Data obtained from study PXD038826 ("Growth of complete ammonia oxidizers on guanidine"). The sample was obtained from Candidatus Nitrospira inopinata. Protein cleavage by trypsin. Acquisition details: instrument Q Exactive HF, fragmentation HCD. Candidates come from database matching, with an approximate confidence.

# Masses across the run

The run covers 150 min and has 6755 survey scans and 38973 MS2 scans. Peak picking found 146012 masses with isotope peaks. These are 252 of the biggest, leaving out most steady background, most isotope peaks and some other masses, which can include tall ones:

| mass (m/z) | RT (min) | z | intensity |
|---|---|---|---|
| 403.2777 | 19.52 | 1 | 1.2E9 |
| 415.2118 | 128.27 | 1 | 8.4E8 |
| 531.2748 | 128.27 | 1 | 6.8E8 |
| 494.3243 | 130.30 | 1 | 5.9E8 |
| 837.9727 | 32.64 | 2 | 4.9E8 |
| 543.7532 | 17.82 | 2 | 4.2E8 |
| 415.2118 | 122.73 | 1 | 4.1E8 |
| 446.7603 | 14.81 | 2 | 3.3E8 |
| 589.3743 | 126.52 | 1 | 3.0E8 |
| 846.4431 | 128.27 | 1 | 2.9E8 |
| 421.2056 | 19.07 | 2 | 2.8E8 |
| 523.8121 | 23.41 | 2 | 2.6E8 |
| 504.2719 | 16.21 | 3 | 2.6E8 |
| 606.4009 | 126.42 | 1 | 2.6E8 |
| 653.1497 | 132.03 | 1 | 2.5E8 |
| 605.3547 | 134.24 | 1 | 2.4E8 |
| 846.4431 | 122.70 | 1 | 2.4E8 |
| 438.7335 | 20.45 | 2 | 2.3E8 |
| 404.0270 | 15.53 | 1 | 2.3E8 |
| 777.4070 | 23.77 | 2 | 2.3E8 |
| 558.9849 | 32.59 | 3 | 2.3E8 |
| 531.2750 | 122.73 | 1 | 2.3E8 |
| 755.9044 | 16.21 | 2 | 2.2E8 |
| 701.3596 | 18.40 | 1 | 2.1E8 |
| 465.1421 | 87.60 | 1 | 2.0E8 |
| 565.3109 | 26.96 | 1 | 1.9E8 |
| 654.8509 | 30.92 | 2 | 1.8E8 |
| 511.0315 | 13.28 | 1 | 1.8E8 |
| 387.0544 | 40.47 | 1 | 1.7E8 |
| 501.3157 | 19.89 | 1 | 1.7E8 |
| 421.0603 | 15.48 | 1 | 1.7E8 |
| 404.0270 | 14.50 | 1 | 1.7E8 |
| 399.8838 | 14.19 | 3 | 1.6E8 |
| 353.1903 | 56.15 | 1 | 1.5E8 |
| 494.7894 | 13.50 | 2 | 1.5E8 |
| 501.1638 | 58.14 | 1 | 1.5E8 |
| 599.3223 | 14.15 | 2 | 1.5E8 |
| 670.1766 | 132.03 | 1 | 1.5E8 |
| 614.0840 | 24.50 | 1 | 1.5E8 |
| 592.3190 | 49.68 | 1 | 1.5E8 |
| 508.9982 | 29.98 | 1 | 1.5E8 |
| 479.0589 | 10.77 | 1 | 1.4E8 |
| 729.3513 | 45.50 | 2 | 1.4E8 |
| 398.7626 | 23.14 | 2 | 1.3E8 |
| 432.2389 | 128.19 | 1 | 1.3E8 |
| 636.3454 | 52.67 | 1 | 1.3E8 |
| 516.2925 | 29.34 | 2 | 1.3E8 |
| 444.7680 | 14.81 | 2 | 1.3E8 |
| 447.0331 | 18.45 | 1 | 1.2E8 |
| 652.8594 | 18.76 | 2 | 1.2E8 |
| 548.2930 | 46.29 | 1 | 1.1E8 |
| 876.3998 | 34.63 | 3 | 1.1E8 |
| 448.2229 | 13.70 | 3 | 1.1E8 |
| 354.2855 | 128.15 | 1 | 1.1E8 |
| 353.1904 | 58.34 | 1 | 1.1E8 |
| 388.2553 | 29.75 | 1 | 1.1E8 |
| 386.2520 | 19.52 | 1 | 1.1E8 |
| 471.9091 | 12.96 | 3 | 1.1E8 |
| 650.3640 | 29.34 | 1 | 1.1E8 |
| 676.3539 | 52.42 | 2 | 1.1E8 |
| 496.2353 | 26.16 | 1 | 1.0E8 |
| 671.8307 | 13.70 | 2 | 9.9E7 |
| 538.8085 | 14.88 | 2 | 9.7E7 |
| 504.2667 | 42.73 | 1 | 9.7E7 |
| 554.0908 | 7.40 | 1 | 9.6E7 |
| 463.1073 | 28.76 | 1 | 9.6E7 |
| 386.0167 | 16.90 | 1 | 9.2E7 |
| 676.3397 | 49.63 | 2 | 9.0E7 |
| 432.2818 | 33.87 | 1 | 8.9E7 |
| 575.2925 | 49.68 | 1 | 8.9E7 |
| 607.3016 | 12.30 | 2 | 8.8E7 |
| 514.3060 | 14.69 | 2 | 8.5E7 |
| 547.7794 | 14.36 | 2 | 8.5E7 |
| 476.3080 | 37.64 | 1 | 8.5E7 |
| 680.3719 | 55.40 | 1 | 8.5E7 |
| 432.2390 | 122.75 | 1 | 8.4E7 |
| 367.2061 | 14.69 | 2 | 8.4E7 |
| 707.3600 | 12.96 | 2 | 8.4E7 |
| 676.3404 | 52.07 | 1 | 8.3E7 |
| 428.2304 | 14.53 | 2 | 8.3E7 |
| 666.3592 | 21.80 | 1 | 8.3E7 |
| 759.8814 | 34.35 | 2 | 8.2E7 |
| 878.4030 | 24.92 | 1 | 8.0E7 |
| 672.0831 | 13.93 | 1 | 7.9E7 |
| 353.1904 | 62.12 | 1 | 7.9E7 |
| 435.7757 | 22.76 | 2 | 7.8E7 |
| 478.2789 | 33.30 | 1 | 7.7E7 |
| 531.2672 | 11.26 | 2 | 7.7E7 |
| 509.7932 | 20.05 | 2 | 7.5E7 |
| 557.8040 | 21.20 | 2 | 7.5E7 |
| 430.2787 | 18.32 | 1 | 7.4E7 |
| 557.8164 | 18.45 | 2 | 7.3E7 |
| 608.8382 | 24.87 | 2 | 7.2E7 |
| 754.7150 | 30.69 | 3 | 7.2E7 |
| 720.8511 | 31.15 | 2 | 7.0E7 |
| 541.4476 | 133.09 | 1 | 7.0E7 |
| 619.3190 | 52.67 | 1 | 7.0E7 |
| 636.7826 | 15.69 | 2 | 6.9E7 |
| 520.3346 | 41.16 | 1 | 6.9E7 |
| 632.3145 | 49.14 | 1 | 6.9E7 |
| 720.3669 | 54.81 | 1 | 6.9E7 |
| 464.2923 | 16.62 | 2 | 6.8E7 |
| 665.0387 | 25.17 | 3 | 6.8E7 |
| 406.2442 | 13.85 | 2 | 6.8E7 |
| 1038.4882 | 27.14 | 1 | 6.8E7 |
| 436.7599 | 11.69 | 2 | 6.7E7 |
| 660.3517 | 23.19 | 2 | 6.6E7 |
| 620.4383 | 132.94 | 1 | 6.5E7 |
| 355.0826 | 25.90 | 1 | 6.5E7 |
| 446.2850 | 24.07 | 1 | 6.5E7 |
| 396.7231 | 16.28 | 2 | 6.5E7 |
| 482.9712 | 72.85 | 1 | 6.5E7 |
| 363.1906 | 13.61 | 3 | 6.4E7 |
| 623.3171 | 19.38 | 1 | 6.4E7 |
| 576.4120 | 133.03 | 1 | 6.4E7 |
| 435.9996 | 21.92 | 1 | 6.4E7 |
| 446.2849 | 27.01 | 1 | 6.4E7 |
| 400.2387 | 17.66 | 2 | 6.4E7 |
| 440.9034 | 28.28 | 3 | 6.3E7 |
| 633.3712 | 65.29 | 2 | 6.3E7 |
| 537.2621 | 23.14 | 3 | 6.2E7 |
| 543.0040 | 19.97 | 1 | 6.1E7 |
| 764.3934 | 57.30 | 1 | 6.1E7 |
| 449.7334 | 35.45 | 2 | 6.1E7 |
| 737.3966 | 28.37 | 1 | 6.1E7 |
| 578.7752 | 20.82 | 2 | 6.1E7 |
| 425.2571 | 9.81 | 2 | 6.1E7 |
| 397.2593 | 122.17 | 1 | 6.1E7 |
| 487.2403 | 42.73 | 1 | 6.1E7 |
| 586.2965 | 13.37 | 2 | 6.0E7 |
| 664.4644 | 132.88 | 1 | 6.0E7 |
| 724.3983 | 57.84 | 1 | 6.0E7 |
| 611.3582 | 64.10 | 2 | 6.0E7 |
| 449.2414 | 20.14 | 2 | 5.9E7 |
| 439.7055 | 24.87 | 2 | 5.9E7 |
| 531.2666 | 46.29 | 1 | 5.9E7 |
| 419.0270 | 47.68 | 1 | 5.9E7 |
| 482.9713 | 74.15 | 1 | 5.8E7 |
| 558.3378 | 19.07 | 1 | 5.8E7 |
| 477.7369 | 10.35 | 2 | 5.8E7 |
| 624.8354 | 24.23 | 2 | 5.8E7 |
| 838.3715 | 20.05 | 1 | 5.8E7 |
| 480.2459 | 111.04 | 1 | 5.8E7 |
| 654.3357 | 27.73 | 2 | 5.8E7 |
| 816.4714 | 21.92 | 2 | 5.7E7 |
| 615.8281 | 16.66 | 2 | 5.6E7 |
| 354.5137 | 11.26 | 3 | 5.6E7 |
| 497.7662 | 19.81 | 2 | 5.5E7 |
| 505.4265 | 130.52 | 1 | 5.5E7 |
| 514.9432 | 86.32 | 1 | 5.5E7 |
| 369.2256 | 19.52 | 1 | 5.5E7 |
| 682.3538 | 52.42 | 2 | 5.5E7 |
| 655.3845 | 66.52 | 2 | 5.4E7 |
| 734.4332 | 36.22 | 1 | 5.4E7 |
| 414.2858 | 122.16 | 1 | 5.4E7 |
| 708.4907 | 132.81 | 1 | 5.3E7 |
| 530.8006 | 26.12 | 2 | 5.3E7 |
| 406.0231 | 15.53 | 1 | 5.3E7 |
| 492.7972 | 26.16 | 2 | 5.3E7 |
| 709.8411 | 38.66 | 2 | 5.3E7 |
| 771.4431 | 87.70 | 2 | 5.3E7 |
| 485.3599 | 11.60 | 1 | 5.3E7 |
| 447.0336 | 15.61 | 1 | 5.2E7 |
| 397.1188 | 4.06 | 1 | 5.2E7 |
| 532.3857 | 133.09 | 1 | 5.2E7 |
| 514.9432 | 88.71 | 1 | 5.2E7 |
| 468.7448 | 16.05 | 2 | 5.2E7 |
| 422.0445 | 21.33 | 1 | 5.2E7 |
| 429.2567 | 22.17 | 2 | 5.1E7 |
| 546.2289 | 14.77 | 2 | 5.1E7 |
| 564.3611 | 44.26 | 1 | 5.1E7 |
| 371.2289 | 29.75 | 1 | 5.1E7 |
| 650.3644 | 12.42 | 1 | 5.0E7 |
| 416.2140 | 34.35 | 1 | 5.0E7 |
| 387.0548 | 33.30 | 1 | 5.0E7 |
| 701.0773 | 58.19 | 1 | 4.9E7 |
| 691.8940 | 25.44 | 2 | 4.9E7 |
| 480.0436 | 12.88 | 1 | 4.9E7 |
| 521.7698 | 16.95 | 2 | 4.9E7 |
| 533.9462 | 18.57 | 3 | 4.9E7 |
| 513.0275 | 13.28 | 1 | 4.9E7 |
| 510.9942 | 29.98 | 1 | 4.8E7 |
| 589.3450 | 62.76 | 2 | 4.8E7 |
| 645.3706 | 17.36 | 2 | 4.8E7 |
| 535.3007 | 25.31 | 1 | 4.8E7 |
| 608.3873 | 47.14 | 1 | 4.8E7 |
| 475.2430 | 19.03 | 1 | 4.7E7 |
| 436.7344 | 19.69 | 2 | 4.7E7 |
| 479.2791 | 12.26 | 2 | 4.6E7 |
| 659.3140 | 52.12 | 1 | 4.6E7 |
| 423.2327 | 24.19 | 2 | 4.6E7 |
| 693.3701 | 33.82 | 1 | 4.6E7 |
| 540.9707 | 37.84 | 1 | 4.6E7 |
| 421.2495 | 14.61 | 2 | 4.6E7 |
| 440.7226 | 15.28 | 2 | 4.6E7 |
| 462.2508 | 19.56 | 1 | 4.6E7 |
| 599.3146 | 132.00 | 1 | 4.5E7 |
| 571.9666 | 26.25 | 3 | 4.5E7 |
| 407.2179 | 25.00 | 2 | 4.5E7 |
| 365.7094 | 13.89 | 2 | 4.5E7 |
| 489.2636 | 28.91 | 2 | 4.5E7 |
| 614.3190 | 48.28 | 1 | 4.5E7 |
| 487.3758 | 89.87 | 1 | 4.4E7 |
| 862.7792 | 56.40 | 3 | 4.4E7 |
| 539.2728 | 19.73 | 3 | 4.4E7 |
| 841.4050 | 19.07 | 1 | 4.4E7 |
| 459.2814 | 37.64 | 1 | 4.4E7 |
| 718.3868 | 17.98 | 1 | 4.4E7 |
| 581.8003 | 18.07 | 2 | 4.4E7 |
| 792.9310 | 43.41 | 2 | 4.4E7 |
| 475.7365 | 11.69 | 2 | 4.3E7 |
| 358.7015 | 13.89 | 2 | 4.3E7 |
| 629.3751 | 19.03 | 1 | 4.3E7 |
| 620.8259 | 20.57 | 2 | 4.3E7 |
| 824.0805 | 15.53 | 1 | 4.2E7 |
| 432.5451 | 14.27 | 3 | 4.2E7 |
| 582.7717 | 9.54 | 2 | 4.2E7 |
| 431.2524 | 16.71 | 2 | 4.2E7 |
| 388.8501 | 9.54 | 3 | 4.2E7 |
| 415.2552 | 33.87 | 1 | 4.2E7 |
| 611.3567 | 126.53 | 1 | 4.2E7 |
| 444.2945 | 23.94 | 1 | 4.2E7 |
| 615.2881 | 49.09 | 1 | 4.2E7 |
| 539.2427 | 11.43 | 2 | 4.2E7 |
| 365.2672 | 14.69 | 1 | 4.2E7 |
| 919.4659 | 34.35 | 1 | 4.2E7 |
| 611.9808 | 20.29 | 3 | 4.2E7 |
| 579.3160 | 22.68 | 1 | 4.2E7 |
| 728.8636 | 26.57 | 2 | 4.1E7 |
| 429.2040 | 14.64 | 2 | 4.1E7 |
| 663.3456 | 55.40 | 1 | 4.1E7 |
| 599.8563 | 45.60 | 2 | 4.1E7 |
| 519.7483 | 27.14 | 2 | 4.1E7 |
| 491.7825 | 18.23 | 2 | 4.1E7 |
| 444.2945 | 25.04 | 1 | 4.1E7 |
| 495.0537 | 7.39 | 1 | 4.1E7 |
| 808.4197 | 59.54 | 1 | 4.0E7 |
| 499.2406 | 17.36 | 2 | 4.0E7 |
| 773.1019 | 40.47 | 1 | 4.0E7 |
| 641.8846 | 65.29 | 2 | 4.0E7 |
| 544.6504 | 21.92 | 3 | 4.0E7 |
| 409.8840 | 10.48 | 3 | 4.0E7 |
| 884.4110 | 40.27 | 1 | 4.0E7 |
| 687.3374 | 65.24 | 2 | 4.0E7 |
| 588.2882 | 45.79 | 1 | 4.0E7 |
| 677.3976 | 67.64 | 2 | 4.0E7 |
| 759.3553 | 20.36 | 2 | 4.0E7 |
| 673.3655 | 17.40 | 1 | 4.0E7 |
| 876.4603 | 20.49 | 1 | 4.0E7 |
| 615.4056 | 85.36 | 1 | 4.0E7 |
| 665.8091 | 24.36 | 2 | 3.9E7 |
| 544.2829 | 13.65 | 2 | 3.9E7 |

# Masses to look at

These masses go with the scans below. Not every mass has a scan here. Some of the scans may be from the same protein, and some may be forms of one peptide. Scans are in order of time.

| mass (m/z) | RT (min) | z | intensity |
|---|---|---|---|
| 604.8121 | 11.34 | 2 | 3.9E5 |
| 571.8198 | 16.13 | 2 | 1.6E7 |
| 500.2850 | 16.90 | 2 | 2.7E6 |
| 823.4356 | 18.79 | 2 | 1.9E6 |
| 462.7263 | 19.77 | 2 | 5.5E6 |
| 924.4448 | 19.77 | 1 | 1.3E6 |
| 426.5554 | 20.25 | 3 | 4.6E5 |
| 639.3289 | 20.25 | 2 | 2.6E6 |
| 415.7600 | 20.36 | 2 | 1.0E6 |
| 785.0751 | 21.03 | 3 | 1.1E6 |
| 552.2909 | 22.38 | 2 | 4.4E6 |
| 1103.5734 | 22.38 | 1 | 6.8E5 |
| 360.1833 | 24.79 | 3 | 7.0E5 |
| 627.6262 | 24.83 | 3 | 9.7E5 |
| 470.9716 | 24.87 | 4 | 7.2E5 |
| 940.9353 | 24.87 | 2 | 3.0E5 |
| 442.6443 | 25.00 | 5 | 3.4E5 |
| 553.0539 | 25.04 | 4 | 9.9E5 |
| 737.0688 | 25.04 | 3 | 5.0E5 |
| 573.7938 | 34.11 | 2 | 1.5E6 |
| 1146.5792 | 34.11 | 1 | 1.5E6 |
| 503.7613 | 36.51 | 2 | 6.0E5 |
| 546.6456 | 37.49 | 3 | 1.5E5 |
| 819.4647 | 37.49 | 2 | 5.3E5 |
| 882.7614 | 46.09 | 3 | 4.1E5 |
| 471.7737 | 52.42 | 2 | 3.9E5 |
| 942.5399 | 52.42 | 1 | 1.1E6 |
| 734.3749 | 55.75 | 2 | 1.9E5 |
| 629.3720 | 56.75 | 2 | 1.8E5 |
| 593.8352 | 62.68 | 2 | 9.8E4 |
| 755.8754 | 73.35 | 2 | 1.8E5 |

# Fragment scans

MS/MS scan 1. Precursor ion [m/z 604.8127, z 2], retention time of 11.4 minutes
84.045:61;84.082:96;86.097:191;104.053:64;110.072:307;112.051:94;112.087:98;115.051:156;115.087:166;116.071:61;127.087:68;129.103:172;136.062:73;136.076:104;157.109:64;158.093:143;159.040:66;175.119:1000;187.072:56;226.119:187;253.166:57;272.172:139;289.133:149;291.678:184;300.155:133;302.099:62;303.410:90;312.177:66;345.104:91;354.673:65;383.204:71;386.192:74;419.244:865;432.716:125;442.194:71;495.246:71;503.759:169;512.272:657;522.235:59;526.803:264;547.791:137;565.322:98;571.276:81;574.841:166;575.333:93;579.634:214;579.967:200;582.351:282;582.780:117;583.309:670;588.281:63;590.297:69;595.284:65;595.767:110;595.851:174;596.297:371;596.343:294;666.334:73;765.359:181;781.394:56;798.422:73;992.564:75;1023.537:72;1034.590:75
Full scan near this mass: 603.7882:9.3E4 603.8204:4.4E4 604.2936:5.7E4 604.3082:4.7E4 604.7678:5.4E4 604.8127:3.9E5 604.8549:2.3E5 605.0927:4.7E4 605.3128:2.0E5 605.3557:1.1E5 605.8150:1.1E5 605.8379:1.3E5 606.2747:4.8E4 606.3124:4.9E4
Best hit: (carb)-AAPQSEPGRPR
Reliability: fairly high
Matched peaks: {"Imm-E-H2O": 84.045, "Imm-R-NH3": 112.087, "b1": 115.051, "y1-H2O": 157.109, "a2": 158.093, "y1": 175.119, "y2": 272.172, "y5²⁺": 291.678, "int PQSE": 442.194, "y9-NH3²⁺": 503.759, "y9²⁺": 512.272, "y10²⁺": 547.791, "y5-NH3": 565.322, "y5": 582.351, "precursor-NH3²⁺": 596.297, "y7-NH3": 781.394, "y7": 798.422, "y9": 1023.537}

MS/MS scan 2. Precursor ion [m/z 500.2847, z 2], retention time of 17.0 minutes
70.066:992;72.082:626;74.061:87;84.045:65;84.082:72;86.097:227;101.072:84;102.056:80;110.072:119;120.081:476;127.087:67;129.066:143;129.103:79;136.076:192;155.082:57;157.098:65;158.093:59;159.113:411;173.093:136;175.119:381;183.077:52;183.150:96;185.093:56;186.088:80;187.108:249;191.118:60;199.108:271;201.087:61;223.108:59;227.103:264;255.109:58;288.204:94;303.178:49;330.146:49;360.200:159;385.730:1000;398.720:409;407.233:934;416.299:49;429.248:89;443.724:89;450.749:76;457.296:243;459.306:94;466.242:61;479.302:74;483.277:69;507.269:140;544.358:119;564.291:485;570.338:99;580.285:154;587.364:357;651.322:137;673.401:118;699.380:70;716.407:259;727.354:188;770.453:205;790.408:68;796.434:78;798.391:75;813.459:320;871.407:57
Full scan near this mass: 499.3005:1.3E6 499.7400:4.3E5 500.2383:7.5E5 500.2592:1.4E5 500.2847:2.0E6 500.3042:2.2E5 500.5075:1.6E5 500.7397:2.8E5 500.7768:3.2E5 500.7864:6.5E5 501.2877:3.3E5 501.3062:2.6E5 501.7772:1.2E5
Best hit: VSPEQK(carb)LR
Reliability: fairly high
Matched peaks: {"Imm-P": 70.066, "Imm-V": 72.082, "Imm-E-H2O": 84.045, "Imm-L/I": 86.097, "Imm-Q": 101.072, "Imm-E": 102.056, "int SP-CO": 157.098, "y1-NH3": 158.093, "a2": 159.113, "y1": 175.119, "int SP": 185.093, "b2": 187.108, "int PE-CO": 199.108, "int PE": 227.103, "y2": 288.204, "y6-NH3²⁺": 398.720, "y6²⁺": 407.233, "y7²⁺": 450.749, "y3": 459.306, "y4-NH3": 570.338, "y4": 587.364, "y5-NH3": 699.380, "y5": 716.407, "y6-NH3": 796.434, "y6": 813.459}

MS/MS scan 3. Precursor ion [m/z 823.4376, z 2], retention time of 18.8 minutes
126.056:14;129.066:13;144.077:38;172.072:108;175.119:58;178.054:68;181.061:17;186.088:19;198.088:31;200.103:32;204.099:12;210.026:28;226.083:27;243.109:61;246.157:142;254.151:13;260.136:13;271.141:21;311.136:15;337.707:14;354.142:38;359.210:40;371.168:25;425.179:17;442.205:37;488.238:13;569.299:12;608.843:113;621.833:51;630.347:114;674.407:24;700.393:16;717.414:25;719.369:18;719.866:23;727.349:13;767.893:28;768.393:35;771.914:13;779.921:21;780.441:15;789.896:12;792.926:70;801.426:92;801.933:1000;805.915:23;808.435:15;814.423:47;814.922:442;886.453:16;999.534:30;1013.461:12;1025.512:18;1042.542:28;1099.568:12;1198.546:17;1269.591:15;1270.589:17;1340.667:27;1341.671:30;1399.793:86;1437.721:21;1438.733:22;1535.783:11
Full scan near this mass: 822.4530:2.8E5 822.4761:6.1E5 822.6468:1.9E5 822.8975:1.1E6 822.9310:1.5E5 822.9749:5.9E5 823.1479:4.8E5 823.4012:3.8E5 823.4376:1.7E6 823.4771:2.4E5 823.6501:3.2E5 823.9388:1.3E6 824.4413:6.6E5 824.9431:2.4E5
Best hit: GTLDTVGVADRK(carb)QSR
Reliability: very low
Matched peaks: {"y1": 175.119, "b3-H2O": 254.151, "b5": 488.238, "b6-H2O": 569.299, "y11-NH3²⁺": 621.833, "y11²⁺": 630.347, "y5-NH3": 700.393, "y5": 717.414, "precursor-NH3²⁺": 814.922, "y7-NH3": 886.453, "y9-NH3": 1042.542}

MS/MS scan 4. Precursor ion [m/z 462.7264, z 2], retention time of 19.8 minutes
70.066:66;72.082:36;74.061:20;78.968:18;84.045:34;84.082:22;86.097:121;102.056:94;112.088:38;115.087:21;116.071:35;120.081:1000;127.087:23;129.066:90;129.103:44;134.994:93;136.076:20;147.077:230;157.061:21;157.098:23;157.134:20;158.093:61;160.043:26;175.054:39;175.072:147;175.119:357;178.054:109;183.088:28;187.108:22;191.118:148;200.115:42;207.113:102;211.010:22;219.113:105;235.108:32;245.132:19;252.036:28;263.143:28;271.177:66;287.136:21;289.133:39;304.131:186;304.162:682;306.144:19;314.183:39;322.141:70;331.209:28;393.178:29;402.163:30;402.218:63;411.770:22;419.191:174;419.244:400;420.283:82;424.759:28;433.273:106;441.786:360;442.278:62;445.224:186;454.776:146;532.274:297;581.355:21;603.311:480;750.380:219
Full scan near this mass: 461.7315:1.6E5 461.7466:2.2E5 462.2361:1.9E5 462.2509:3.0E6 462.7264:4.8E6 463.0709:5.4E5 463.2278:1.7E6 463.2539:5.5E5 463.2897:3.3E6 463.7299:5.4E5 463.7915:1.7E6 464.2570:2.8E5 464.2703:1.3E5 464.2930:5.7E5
Best hit: SSFAIDER
Reliability: high
Matched peaks: {"Imm-E-H2O": 84.045, "Imm-L/I": 86.097, "Imm-E": 102.056, "Imm-R-NH3": 112.088, "Imm-F": 120.081, "a2": 147.077, "b2-H2O": 157.061, "y1-NH3": 158.093, "b2": 175.072, "y1": 175.119, "int FA-CO": 191.118, "int SF-CO": 207.113, "int FA": 219.113, "int SF": 235.108, "y2-NH3": 287.136, "b3-H2O": 304.131, "y2": 304.162, "int SFA": 306.144, "b3": 322.141, "b4": 393.178, "y3-NH3": 402.163, "y3": 419.191, "y4": 532.274, "y5": 603.311, "y6": 750.380}

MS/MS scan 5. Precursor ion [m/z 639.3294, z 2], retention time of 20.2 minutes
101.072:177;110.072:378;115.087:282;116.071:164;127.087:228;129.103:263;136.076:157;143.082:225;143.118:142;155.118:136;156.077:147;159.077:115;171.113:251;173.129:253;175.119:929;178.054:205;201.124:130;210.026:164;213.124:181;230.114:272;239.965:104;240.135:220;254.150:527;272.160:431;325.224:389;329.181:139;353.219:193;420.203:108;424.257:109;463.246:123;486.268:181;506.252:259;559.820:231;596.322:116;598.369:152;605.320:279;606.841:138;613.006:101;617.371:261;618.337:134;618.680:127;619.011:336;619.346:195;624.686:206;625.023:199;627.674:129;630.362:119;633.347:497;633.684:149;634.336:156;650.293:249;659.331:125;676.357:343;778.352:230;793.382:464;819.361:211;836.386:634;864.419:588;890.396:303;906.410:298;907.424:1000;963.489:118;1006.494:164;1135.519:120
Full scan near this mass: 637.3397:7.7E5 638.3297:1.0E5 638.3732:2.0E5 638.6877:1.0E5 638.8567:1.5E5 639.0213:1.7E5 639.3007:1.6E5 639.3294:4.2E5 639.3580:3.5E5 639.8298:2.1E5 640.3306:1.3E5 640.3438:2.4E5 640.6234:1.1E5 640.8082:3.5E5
Best hit: LGTVAC(cam)AVC(cam)K(carb)R
Reliability: fairly high
Matched peaks: {"a2": 143.118, "b2": 171.113, "y1": 175.119, "b3-H2O": 254.150, "b3": 272.160, "int GTVA": 329.181, "b4-H2O": 353.219, "b5-H2O": 424.257, "y3": 506.252, "y4": 605.320, "y5-NH3": 659.331, "y5": 676.357, "y6-NH3": 819.361, "y6": 836.386, "y7-NH3": 890.396, "y7": 907.424, "y8": 1006.494}

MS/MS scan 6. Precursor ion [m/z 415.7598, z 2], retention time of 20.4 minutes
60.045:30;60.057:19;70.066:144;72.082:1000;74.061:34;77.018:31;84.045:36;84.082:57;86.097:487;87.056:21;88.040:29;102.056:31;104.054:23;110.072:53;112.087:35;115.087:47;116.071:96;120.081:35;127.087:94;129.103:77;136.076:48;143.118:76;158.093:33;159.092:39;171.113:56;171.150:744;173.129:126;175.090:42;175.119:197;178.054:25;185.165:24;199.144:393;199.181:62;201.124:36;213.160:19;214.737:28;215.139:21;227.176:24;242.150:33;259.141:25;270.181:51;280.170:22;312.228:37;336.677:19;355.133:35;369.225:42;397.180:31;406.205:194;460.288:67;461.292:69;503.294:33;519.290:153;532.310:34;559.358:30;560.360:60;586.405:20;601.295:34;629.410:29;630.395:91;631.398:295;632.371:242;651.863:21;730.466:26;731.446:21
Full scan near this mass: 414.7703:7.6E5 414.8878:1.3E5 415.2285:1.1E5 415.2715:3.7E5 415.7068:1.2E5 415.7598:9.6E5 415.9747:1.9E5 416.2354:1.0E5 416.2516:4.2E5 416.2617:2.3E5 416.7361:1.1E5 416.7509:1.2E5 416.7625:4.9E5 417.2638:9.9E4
Best hit: VVLLGSSR
Reliability: high
Matched peaks: {"Imm-S": 60.045, "Imm-V": 72.082, "Imm-L/I": 86.097, "Imm-R-NH3": 112.087, "int LG-CO": 143.118, "y1-NH3": 158.093, "int LG": 171.113, "a2": 171.150, "y1": 175.119, "int VL-CO": 185.165, "b2": 199.144, "int LL-CO": 199.181, "int VL": 213.160, "int LL": 227.176, "b3": 312.228, "y4": 406.205, "y5": 519.290, "y6": 632.371, "y7": 731.446}
Probable second peptide in the scan: VVAVALTR, 2+, precursor 414.77. Ions: b3 270.181, y4 460.288, y5 559.358, y6 630.395

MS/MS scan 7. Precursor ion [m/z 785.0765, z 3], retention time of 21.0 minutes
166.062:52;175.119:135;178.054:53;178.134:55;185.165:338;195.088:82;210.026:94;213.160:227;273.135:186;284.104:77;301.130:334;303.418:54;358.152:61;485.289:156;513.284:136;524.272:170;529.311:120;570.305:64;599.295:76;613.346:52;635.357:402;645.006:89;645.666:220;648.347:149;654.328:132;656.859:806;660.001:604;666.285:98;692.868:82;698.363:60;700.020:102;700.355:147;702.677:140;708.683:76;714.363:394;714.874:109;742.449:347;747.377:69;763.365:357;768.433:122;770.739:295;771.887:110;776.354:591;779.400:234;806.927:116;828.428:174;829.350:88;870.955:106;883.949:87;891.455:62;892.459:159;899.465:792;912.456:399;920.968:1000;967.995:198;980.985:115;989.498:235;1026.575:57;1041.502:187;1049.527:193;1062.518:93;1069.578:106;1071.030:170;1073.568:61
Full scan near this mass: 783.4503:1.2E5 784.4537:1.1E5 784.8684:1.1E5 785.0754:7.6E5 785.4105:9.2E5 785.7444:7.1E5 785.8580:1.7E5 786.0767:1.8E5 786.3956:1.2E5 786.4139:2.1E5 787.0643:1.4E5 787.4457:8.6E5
Best hit: LVYHGQLDDSRPGNTK(carb)PVTGR
Reliability: low
Matched peaks: {"y1": 175.119, "a2": 185.165, "int HG": 195.088, "b2": 213.160, "int YH-CO": 273.135, "int YH": 301.130, "int YHG": 358.152, "a4": 485.289, "b4": 513.284, "y5": 529.311, "b5": 570.305, "y11²⁺": 613.346, "y12-NH3²⁺": 648.347, "y12²⁺": 656.859, "y18³⁺": 660.001, "b6": 698.363, "y20³⁺": 747.377, "y14²⁺": 771.887, "precursor-NH3³⁺": 779.400, "y15²⁺": 828.428, "y16-NH3²⁺": 883.949, "y16²⁺": 892.459, "y17-NH3²⁺": 912.456, "y17²⁺": 920.968, "y18-NH3²⁺": 980.985, "y18²⁺": 989.498, "b9": 1041.502, "y19-NH3²⁺": 1062.518, "y10": 1069.578, "y19²⁺": 1071.030}

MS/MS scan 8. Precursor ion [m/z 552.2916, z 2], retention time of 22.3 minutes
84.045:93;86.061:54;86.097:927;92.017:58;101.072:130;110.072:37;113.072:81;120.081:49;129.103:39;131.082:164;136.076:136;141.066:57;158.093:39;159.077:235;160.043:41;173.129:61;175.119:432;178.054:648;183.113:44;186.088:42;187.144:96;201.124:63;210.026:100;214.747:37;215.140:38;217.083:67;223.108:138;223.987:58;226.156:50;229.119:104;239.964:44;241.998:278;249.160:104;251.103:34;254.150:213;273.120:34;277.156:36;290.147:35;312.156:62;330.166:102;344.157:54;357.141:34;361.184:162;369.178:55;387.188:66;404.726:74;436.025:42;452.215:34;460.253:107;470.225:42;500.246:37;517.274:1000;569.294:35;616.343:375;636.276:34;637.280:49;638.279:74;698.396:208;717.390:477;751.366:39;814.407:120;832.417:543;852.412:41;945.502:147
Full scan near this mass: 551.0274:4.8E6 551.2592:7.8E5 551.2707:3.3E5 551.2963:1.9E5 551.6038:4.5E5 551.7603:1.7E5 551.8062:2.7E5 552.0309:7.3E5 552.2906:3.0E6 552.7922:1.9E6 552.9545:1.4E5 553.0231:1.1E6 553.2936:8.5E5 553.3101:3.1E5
Best hit: GTLDTVGVADR
Reliability: high
Matched peaks: {"Imm-L/I": 86.097, "a2": 131.082, "b2-H2O": 141.066, "y1-NH3": 158.093, "b2": 159.077, "int TV-CO": 173.129, "y1": 175.119, "int TV-H2O": 183.113, "int TL-CO": 187.144, "int TV": 201.124, "int TL": 215.140, "int DT": 217.083, "int LD": 229.119, "b3-H2O": 254.150, "y2-NH3": 273.120, "y2": 290.147, "int TLD-H2O": 312.156, "int TLD": 330.166, "y3-NH3": 344.157, "y3": 361.184, "b4-H2O": 369.178, "b4": 387.188, "y4": 460.253, "b5-H2O": 470.225, "y5-NH3": 500.246, "y5": 517.274, "b6-H2O": 569.294, "y6": 616.343, "y7": 717.390, "y8-H2O": 814.407, "y8": 832.417, "y9": 945.502}

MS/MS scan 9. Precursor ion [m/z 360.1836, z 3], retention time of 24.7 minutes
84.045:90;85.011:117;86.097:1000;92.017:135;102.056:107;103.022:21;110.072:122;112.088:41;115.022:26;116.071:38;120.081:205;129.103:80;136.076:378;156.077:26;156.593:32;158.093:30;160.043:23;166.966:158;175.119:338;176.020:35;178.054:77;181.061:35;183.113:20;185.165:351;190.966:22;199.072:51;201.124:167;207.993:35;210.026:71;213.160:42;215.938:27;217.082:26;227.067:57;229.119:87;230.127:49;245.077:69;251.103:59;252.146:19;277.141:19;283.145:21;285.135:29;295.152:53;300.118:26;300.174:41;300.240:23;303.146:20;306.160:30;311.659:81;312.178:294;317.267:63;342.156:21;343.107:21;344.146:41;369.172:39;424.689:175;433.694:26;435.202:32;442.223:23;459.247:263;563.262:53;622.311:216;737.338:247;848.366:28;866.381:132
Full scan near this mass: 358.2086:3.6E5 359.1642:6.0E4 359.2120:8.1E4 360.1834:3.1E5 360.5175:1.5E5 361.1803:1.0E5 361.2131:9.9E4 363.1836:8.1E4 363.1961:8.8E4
Best hit: LVEDYFHR
Reliability: high
Matched peaks: {"Imm-E-H2O": 84.045, "Imm-L/I": 86.097, "Imm-E": 102.056, "Imm-H": 110.072, "Imm-R-NH3": 112.088, "Imm-F": 120.081, "Imm-Y": 136.076, "y2²⁺": 156.593, "y1-NH3": 158.093, "y1": 175.119, "a2": 185.165, "int VE-CO": 201.124, "b2": 213.160, "int ED-CO": 217.082, "int ED-H2O": 227.067, "int VE": 229.119, "y3²⁺": 230.127, "int ED": 245.077, "int FH": 285.135, "y2-NH3": 295.152, "y4-NH3²⁺": 303.146, "y4²⁺": 311.659, "y2": 312.178, "int VED": 344.146, "y5²⁺": 369.172, "y6-H2O²⁺": 424.689, "y6²⁺": 433.694, "y3-NH3": 442.223, "y3": 459.247, "y4": 622.311, "y5": 737.338, "y6-H2O": 848.366, "y6": 866.381}

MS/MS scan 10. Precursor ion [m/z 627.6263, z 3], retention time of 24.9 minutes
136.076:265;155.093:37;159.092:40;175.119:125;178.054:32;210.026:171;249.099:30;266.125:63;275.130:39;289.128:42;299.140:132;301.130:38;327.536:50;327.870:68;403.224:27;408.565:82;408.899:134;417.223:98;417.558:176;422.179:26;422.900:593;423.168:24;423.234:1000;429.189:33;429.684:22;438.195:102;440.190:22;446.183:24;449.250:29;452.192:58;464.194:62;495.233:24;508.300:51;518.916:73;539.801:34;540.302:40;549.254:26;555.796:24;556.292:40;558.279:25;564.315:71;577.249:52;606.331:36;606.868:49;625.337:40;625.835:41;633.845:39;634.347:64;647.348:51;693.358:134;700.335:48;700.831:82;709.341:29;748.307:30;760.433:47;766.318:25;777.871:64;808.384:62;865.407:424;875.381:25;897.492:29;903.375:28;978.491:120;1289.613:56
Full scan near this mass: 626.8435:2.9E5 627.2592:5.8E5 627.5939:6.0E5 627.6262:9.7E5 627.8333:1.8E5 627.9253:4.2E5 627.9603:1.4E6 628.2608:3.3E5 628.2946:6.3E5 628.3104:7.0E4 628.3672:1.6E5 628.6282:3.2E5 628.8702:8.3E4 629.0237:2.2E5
Best hit: YYHQSSHIGDEFLER
Reliability: high
Matched peaks: {"Imm-Y": 136.076, "y1": 175.119, "a2": 299.140, "int YHQ": 429.189, "int HQSS": 440.190, "b3-H2O": 446.183, "b7²⁺": 452.192, "b3": 464.194, "y13³⁺": 518.916, "y9²⁺": 558.279, "y4": 564.315, "y5": 693.358, "y12-H2O²⁺": 700.335, "y12-NH3²⁺": 700.831, "y12²⁺": 709.341, "b6-H2O": 748.307, "b6": 766.318, "y13²⁺": 777.871, "y6": 808.384, "y7": 865.407, "a7": 875.381, "b7": 903.375, "y8": 978.491, "y11": 1289.613}

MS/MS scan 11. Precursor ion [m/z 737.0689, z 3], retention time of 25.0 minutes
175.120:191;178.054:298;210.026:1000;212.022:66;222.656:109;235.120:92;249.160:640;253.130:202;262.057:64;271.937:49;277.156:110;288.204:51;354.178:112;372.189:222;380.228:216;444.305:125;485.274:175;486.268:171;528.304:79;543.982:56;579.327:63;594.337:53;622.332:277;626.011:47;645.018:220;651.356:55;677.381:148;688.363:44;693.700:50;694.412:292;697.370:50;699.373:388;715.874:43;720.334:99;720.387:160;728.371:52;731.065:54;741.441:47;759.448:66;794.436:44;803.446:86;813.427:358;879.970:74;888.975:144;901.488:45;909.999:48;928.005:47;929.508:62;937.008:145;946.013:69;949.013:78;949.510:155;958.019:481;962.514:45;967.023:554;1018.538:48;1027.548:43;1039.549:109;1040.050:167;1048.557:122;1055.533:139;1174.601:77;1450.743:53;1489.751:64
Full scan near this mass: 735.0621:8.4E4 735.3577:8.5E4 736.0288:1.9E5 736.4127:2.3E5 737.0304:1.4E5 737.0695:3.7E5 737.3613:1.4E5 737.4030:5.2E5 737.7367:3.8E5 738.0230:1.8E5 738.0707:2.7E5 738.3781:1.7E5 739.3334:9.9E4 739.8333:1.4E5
Best hit: LYGGGGVLVHREPDTVDRLR
Reliability: high
Matched peaks: {"y1": 175.120, "y3²⁺": 222.656, "a2": 249.160, "b2": 277.156, "y2": 288.204, "y6²⁺": 380.228, "y3": 444.305, "y8²⁺": 486.268, "y17³⁺": 626.011, "y18³⁺": 645.018, "y11-H2O²⁺": 688.363, "y11²⁺": 697.370, "y19³⁺": 699.373, "precursor-H2O³⁺": 731.065, "y6-H2O": 741.441, "y6": 759.448, "y13-H2O²⁺": 794.436, "y13²⁺": 803.446, "y16-NH3²⁺": 901.488, "y16²⁺": 909.999, "y17-H2O²⁺": 929.508, "y18-H2O²⁺": 958.019, "y18²⁺": 967.023, "y19-H2O²⁺": 1039.549, "y19-NH3²⁺": 1040.050, "y19²⁺": 1048.557, "b14": 1450.743}

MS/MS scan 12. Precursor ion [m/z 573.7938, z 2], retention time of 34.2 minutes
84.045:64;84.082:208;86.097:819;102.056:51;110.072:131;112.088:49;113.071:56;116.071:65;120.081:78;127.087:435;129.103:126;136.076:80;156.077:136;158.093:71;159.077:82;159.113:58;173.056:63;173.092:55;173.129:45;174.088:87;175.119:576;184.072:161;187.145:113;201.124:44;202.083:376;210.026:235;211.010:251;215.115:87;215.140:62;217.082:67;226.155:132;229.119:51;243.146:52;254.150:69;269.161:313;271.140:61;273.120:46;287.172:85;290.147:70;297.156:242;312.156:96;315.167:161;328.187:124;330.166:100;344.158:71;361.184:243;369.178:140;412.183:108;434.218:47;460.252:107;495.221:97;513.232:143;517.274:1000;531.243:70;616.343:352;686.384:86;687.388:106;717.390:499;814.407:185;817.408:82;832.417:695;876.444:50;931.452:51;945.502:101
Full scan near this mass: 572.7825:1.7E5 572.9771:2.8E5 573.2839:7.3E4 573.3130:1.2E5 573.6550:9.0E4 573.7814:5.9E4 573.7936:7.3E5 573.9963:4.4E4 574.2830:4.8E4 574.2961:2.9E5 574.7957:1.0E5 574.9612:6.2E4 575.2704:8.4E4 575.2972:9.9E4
Against scan 8, the neutral mass is about 43.00 Da heavier. The peaks in common include scan 8's y2, y3, y4, y5, y6, y7, y8 and y9. Shifted by that mass: that scan's b2 to 202.083.
Best hit: (carb)-GTLDTVGVADR
Reliability: fairly high
Matched peaks: {"Imm-L/I": 86.097, "Imm-R-NH3": 112.088, "y1-NH3": 158.093, "int TV-CO": 173.129, "a2": 174.088, "y1": 175.119, "b2-H2O": 184.072, "int TL-CO": 187.145, "int TV": 201.124, "b2": 202.083, "int TL": 215.140, "int DT": 217.082, "int LD": 229.119, "y2-NH3": 273.120, "a3": 287.172, "y2": 290.147, "b3-H2O": 297.156, "int TLD-H2O": 312.156, "b3": 315.167, "int TLD": 330.166, "y3-NH3": 344.158, "y3": 361.184, "b4-H2O": 412.183, "y4": 460.252, "b5-H2O": 513.232, "y5": 517.274, "b5": 531.243, "y6": 616.343, "y7": 717.390, "y8-H2O": 814.407, "y8": 832.417, "y9": 945.502}

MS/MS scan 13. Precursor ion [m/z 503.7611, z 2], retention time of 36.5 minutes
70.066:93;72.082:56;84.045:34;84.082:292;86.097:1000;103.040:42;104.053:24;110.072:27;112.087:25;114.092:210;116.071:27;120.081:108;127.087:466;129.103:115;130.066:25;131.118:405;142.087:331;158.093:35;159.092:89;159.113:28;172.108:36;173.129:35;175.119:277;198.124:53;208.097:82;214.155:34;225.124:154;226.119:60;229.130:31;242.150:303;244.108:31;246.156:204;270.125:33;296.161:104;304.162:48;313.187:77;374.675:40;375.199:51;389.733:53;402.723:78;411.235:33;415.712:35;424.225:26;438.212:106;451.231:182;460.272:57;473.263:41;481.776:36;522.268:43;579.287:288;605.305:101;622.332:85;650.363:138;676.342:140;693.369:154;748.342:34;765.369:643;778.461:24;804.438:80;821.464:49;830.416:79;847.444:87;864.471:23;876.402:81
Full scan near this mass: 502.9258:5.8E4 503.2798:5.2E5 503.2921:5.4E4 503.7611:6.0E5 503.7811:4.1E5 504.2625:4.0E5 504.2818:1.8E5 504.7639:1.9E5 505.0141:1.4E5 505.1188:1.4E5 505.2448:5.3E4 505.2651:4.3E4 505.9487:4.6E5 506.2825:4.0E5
Best hit: LQWGFEAR
Reliability: high
Matched peaks: {"Imm-E-H2O": 84.045, "Imm-L/I": 86.097, "Imm-R-NH3": 112.087, "Imm-F": 120.081, "y1-NH3": 158.093, "Imm-W": 159.092, "y1": 175.119, "a2": 214.155, "b2-NH3": 225.124, "y2-NH3": 229.130, "b2": 242.150, "int WG": 244.108, "y2": 246.156, "y6-NH3²⁺": 374.675, "y3": 375.199, "y7-H2O²⁺": 438.212, "y4": 522.268, "y5": 579.287, "y6-NH3": 748.342, "y6": 765.369, "y7-NH3": 876.402}

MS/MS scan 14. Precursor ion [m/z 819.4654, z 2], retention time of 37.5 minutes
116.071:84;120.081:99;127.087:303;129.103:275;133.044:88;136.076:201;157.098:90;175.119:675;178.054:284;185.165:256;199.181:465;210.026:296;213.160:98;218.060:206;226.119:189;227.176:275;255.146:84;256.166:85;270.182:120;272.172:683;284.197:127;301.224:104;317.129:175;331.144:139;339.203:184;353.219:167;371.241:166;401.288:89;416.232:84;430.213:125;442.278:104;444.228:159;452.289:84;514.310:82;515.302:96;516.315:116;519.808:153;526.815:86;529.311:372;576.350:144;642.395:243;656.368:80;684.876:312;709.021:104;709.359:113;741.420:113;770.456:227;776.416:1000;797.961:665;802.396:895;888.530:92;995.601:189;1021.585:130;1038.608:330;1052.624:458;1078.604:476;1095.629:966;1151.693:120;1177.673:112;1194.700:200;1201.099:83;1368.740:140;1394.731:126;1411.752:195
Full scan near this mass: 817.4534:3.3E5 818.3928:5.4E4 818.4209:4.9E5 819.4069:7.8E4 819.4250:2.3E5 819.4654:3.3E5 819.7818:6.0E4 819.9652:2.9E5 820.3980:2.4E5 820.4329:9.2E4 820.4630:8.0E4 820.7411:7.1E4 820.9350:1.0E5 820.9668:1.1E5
Best hit: unassigned

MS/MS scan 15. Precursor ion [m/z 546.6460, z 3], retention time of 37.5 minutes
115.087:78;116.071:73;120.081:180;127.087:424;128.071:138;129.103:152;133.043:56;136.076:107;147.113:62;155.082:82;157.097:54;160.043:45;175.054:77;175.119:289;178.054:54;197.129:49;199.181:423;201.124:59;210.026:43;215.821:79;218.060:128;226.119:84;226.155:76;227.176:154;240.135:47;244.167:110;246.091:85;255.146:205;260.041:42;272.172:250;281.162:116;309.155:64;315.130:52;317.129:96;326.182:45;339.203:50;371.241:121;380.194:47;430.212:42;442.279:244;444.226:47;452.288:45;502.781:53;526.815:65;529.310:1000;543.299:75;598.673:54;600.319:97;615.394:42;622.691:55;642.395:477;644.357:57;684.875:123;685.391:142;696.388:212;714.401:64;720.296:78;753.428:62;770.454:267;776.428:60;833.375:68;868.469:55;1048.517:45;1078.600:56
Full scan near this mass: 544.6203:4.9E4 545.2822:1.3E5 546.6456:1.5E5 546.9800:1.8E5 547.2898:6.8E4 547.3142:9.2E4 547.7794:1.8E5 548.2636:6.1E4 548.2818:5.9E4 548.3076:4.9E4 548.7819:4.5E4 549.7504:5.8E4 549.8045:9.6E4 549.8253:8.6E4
Best hit: LIGC(cam)VGPK(carb)QISAVPR
Reliability: fairly high
Matched peaks: {"int GP-CO": 127.087, "int VG-CO": 129.103, "Imm-C(cam)": 133.043, "int GP": 155.082, "int VG": 157.097, "y1": 175.119, "int VP": 197.129, "a2": 199.181, "int IS": 201.124, "int GC(cam)": 218.060, "b2": 227.176, "y2-NH3": 255.146, "y2": 272.172, "int GC(cam)V": 317.129, "int GPK(carb)": 326.182, "y3": 371.241, "int IGC(cam)V": 430.212, "y4": 442.279, "b4": 444.226, "y5": 529.310, "b5": 543.299, "b6": 600.319, "y6": 642.395, "y7-NH3": 753.428, "y7": 770.454, "b8": 868.469, "y10-NH3": 1078.600}

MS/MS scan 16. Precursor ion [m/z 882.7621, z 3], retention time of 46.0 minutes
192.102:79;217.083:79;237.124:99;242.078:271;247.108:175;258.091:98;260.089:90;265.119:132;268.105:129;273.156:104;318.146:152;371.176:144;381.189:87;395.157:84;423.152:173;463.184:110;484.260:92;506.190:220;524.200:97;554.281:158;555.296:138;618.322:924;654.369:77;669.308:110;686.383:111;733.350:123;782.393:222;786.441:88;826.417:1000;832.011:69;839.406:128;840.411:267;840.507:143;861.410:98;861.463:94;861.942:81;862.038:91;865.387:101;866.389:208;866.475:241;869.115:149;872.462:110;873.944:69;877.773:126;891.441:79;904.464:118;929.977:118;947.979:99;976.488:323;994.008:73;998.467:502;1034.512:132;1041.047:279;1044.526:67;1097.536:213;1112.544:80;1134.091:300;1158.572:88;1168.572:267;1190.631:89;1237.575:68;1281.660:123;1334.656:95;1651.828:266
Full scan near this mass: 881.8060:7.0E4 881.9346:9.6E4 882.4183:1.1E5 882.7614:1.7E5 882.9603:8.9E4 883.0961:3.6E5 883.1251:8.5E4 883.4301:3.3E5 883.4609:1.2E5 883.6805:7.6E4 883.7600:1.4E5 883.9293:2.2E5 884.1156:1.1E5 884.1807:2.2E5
Best hit: unknown

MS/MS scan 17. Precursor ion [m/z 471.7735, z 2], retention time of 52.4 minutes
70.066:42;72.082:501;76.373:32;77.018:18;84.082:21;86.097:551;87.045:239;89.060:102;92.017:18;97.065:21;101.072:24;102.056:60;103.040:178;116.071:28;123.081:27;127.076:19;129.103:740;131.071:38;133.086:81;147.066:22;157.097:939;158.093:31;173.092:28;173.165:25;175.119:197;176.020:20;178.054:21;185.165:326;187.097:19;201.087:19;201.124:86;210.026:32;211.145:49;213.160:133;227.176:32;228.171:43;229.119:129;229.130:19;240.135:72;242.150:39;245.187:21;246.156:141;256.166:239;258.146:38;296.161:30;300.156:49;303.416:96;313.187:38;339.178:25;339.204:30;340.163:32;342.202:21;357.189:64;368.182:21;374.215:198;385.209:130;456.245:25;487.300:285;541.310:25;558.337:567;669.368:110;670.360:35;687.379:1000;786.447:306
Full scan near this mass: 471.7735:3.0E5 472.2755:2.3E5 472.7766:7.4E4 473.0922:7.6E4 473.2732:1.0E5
Best hit: (carb)-LVEALQAR
Reliability: fairly high
Matched peaks: {"Imm-V": 72.082, "Imm-L/I": 86.097, "Imm-Q": 101.072, "Imm-E": 102.056, "a1": 129.103, "b1": 157.097, "y1-NH3": 158.093, "int EA-CO": 173.092, "y1": 175.119, "int EA": 201.087, "int VE-CO": 201.124, "a2": 228.171, "int VE": 229.119, "y2-NH3": 229.130, "int LQ": 242.150, "y2": 246.156, "b2": 256.166, "int VEA": 300.156, "int ALQ": 313.187, "y3-NH3": 357.189, "y3": 374.215, "b3": 385.209, "b4": 456.245, "y4": 487.300, "y5-NH3": 541.310, "y5": 558.337, "y6-H2O": 669.368, "y6-NH3": 670.360, "y6": 687.379, "y7": 786.447}

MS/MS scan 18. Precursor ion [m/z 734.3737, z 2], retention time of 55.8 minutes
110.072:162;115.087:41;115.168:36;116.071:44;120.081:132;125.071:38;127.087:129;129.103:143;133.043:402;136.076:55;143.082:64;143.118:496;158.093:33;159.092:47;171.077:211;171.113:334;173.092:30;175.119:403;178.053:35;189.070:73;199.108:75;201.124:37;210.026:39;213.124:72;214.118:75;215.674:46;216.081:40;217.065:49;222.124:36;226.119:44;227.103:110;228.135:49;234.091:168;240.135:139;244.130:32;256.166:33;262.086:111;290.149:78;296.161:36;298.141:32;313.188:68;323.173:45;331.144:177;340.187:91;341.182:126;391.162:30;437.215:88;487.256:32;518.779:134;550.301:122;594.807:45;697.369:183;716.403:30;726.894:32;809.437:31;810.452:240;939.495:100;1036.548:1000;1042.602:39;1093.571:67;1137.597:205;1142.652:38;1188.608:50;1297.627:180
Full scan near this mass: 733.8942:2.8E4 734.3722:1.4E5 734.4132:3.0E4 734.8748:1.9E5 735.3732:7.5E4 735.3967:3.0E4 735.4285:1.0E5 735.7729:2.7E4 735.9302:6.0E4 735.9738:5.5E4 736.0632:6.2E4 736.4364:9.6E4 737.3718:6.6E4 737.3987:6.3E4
Best hit: AVC(cam)TPELFLFDR
Reliability: high
Matched peaks: {"Imm-F": 120.081, "Imm-C(cam)": 133.043, "a2": 143.118, "y1-NH3": 158.093, "b2": 171.113, "y1": 175.119, "int TP": 199.108, "int PE": 227.103, "int C(cam)T-CO": 234.091, "int C(cam)T": 262.086, "y2": 290.149, "b3": 331.144, "int PEL": 340.187, "y3": 437.215, "int PELF": 487.256, "y8²⁺": 518.779, "y4": 550.301, "y5": 697.369, "y6": 810.452, "y7": 939.495, "y8": 1036.548, "y9": 1137.597, "y10": 1297.627}

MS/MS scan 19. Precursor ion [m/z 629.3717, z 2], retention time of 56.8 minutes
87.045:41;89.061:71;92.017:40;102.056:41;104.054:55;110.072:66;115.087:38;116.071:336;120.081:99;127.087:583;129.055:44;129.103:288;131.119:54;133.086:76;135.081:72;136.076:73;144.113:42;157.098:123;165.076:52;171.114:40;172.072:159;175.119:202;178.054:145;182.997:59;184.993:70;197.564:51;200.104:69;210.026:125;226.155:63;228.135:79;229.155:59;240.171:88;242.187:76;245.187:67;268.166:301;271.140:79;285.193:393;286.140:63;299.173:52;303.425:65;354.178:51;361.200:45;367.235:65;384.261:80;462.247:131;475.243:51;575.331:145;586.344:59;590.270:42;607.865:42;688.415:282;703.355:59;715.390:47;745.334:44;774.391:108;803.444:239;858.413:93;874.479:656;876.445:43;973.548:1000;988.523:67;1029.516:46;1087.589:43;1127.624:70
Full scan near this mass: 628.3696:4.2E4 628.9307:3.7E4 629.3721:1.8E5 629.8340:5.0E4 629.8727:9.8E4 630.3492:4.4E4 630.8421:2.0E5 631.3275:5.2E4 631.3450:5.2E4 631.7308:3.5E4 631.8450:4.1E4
Best hit: LK(carb)VADLITWR
Reliability: low
Other candidates: (carb)-LKVADLITWR (very low)
Too few site-determining ions to place the modification firmly.
Matched peaks (first sequence): {"int VA": 171.114, "y1": 175.119, "b2-NH3": 268.166, "b2": 285.193, "int VAD": 286.140, "y2": 361.200, "b3-NH3": 367.235, "b3": 384.261, "y3": 462.247, "y4": 575.331, "y5": 688.415, "y6": 803.444, "y7": 874.479, "y8": 973.548, "y9-NH3": 1127.624}

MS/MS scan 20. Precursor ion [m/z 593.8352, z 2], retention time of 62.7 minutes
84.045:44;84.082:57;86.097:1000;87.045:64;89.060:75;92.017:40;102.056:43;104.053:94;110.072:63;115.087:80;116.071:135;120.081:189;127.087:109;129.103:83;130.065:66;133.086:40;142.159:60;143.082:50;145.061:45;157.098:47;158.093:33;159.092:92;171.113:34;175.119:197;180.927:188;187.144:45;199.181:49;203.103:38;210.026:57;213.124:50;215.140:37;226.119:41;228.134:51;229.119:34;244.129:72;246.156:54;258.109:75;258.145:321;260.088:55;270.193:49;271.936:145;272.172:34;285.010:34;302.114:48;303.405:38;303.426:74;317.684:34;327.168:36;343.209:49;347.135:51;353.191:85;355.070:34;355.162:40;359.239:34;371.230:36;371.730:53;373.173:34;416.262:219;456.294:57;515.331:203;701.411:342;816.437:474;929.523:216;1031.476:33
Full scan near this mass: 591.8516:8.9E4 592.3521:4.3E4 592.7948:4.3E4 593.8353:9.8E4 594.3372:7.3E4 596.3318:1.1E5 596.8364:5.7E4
Best hit: SGLLDWVGLAR
Reliability: high
Matched peaks: {"Imm-L/I": 86.097, "int VG-CO": 129.103, "b2": 145.061, "int VG": 157.098, "y1-NH3": 158.093, "Imm-W": 159.092, "int GL": 171.113, "y1": 175.119, "int LD": 229.119, "y2": 246.156, "b3": 258.145, "int DW": 302.114, "y3": 359.239, "b4": 371.230, "y4": 416.262, "y5": 515.331, "y6": 701.411, "y7": 816.437, "y8": 929.523}

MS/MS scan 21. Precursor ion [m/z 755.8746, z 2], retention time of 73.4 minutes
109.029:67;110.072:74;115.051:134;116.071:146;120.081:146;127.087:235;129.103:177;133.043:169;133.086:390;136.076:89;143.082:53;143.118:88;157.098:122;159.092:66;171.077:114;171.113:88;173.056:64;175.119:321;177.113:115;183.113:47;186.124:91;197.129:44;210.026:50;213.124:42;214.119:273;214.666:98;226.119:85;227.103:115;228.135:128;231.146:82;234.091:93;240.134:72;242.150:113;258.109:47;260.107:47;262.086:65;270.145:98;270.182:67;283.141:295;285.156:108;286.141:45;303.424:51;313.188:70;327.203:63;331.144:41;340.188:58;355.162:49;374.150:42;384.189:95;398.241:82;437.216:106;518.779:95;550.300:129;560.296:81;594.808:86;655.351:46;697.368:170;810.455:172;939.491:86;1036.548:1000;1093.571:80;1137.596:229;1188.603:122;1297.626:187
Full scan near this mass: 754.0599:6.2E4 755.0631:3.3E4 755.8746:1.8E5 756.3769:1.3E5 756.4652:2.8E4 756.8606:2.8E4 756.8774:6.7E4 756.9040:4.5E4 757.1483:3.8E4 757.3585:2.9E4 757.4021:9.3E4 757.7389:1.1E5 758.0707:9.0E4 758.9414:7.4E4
Relative to scan 18, the neutral mass is about 43.00 Da heavier. Recurring here: that scan's y4, y5, y6, y7, y8, y8²⁺, y9 and y10. Moved by the same mass: that scan's b2 to 214.119, b3 to 374.150.
Best hit: (carb)-AVC(cam)TPELFLFDR
Reliability: fairly high
Matched peaks: {"b1": 115.051, "Imm-F": 120.081, "Imm-C(cam)": 133.043, "y1": 175.119, "a2": 186.124, "b2": 214.119, "int PE": 227.103, "int C(cam)T-CO": 234.091, "int VC(cam)": 260.107, "int C(cam)T": 262.086, "int PEL": 340.188, "b3": 374.150, "y3": 437.216, "y8²⁺": 518.779, "y4": 550.300, "y9-H2O²⁺": 560.296, "y5": 697.368, "y6": 810.455, "y7": 939.491, "y8": 1036.548, "y9": 1137.596, "y10": 1297.626}

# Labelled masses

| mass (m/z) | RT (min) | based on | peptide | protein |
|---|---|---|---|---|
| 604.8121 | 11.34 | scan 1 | (carb)-AAPQSEPGRPR | hemY |
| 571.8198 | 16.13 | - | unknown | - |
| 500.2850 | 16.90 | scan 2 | VSPEQK(carb)LR | ctpF |
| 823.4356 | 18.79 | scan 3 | GTLDTVGVADRK(carb)QSR (only a guess) | rpsL, if the peptide is right |
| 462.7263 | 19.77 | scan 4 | SSFAIDER | Uncharacterized protein (A0A0S4KPF0) |
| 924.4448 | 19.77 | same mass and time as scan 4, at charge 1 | SSFAIDER | Uncharacterized protein (A0A0S4KPF0) |
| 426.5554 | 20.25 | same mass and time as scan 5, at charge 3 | LGTVAC(cam)AVC(cam)K(carb)R | Uncharacterized protein (A0A0S4KPF0) |
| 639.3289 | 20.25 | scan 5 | LGTVAC(cam)AVC(cam)K(carb)R | Uncharacterized protein (A0A0S4KPF0) |
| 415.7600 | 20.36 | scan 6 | VVLLGSSR | Putative chlorophyll synthesis pathway protein BchC (A0A0S4KY13) |
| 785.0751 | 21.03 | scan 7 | LVYHGQLDDSRPGNTK(carb)PVTGR (only a guess) | Thioredoxin domain-containing protein (A0A0S4L2K8), if the peptide is right |
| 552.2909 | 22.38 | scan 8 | GTLDTVGVADR | rpsL |
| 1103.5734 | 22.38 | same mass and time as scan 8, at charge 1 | GTLDTVGVADR | rpsL |
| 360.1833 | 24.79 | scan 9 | LVEDYFHR | CBS domain-containing protein (A0A0S4KWY4) |
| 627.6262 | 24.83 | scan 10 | YYHQSSHIGDEFLER | DUF1207 domain-containing protein (A0A0S4KQQ6) |
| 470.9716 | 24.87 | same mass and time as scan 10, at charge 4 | YYHQSSHIGDEFLER | DUF1207 domain-containing protein (A0A0S4KQQ6) |
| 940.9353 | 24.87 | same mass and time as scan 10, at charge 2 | YYHQSSHIGDEFLER | DUF1207 domain-containing protein (A0A0S4KQQ6) |
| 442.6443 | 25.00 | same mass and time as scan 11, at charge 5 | LYGGGGVLVHREPDTVDRLR | DUF1207 domain-containing protein (A0A0S4KQQ6) |
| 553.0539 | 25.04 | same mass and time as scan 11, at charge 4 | LYGGGGVLVHREPDTVDRLR | DUF1207 domain-containing protein (A0A0S4KQQ6) |
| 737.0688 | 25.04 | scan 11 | LYGGGGVLVHREPDTVDRLR | DUF1207 domain-containing protein (A0A0S4KQQ6) |
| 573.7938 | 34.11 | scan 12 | (carb)-GTLDTVGVADR | rpsL |
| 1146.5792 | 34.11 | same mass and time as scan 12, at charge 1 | (carb)-GTLDTVGVADR | rpsL |
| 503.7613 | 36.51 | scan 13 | LQWGFEAR | DUF1207 domain-containing protein (A0A0S4KQQ6) |
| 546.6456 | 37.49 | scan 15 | LIGC(cam)VGPK(carb)QISAVPR | CBS domain-containing protein (A0A0S4KWY4) |
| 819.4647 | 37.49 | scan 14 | unknown | - |
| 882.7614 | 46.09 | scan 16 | unknown | - |
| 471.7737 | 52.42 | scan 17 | (carb)-LVEALQAR | ctpF |
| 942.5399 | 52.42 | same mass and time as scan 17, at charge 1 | (carb)-LVEALQAR | ctpF |
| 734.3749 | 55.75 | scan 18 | AVC(cam)TPELFLFDR | Thioredoxin domain-containing protein (A0A0S4L2K8) |
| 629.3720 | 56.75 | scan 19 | LK(carb)VADLITWR (site uncertain) | Putative chlorophyll synthesis pathway protein BchC (A0A0S4KY13) |
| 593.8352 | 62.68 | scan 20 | SGLLDWVGLAR | hemY |
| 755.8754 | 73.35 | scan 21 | (carb)-AVC(cam)TPELFLFDR | Thioredoxin domain-containing protein (A0A0S4L2K8) |

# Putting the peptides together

- Scans 1 and 20: 2 peptides of Coproporphyrinogen III oxidase (hemY, A0A0S4KS72, Candidatus Nitrospira). These scans cover residues 124-134 and 213-223 of its 484 residues.
- Scans 2 and 17: 2 peptides of Putative cation-transporting ATPase F (ctpF, A0A0S4KMH3, Candidatus Nitrospira). These scans cover residues 618-633 of its 912 residues.
- Scans 4 and 5: 2 peptides of Uncharacterized protein (NITINOP_0233, A0A0S4KPF0, Candidatus Nitrospira). These scans cover residues 22-40 of its 128 residues.
- Scans 6 and 19: 2 peptides of Putative chlorophyll synthesis pathway protein BchC (NITINOP_2415, A0A0S4KY13, Candidatus Nitrospira). These scans cover residues 269-276 and 331-340 of its 371 residues.
- Scans 9 and 15: 2 peptides of CBS domain-containing protein (NITINOP_2750, A0A0S4KWY4, Candidatus Nitrospira). These scans cover residues 367-374 and 388-402 of its 475 residues.
- Scans 10, 11 and 13: 3 peptides of DUF1207 domain-containing protein (NITINOP_0657, A0A0S4KQQ6, Candidatus Nitrospira). These scans cover residues 160-174 and 203-230 of its 318 residues.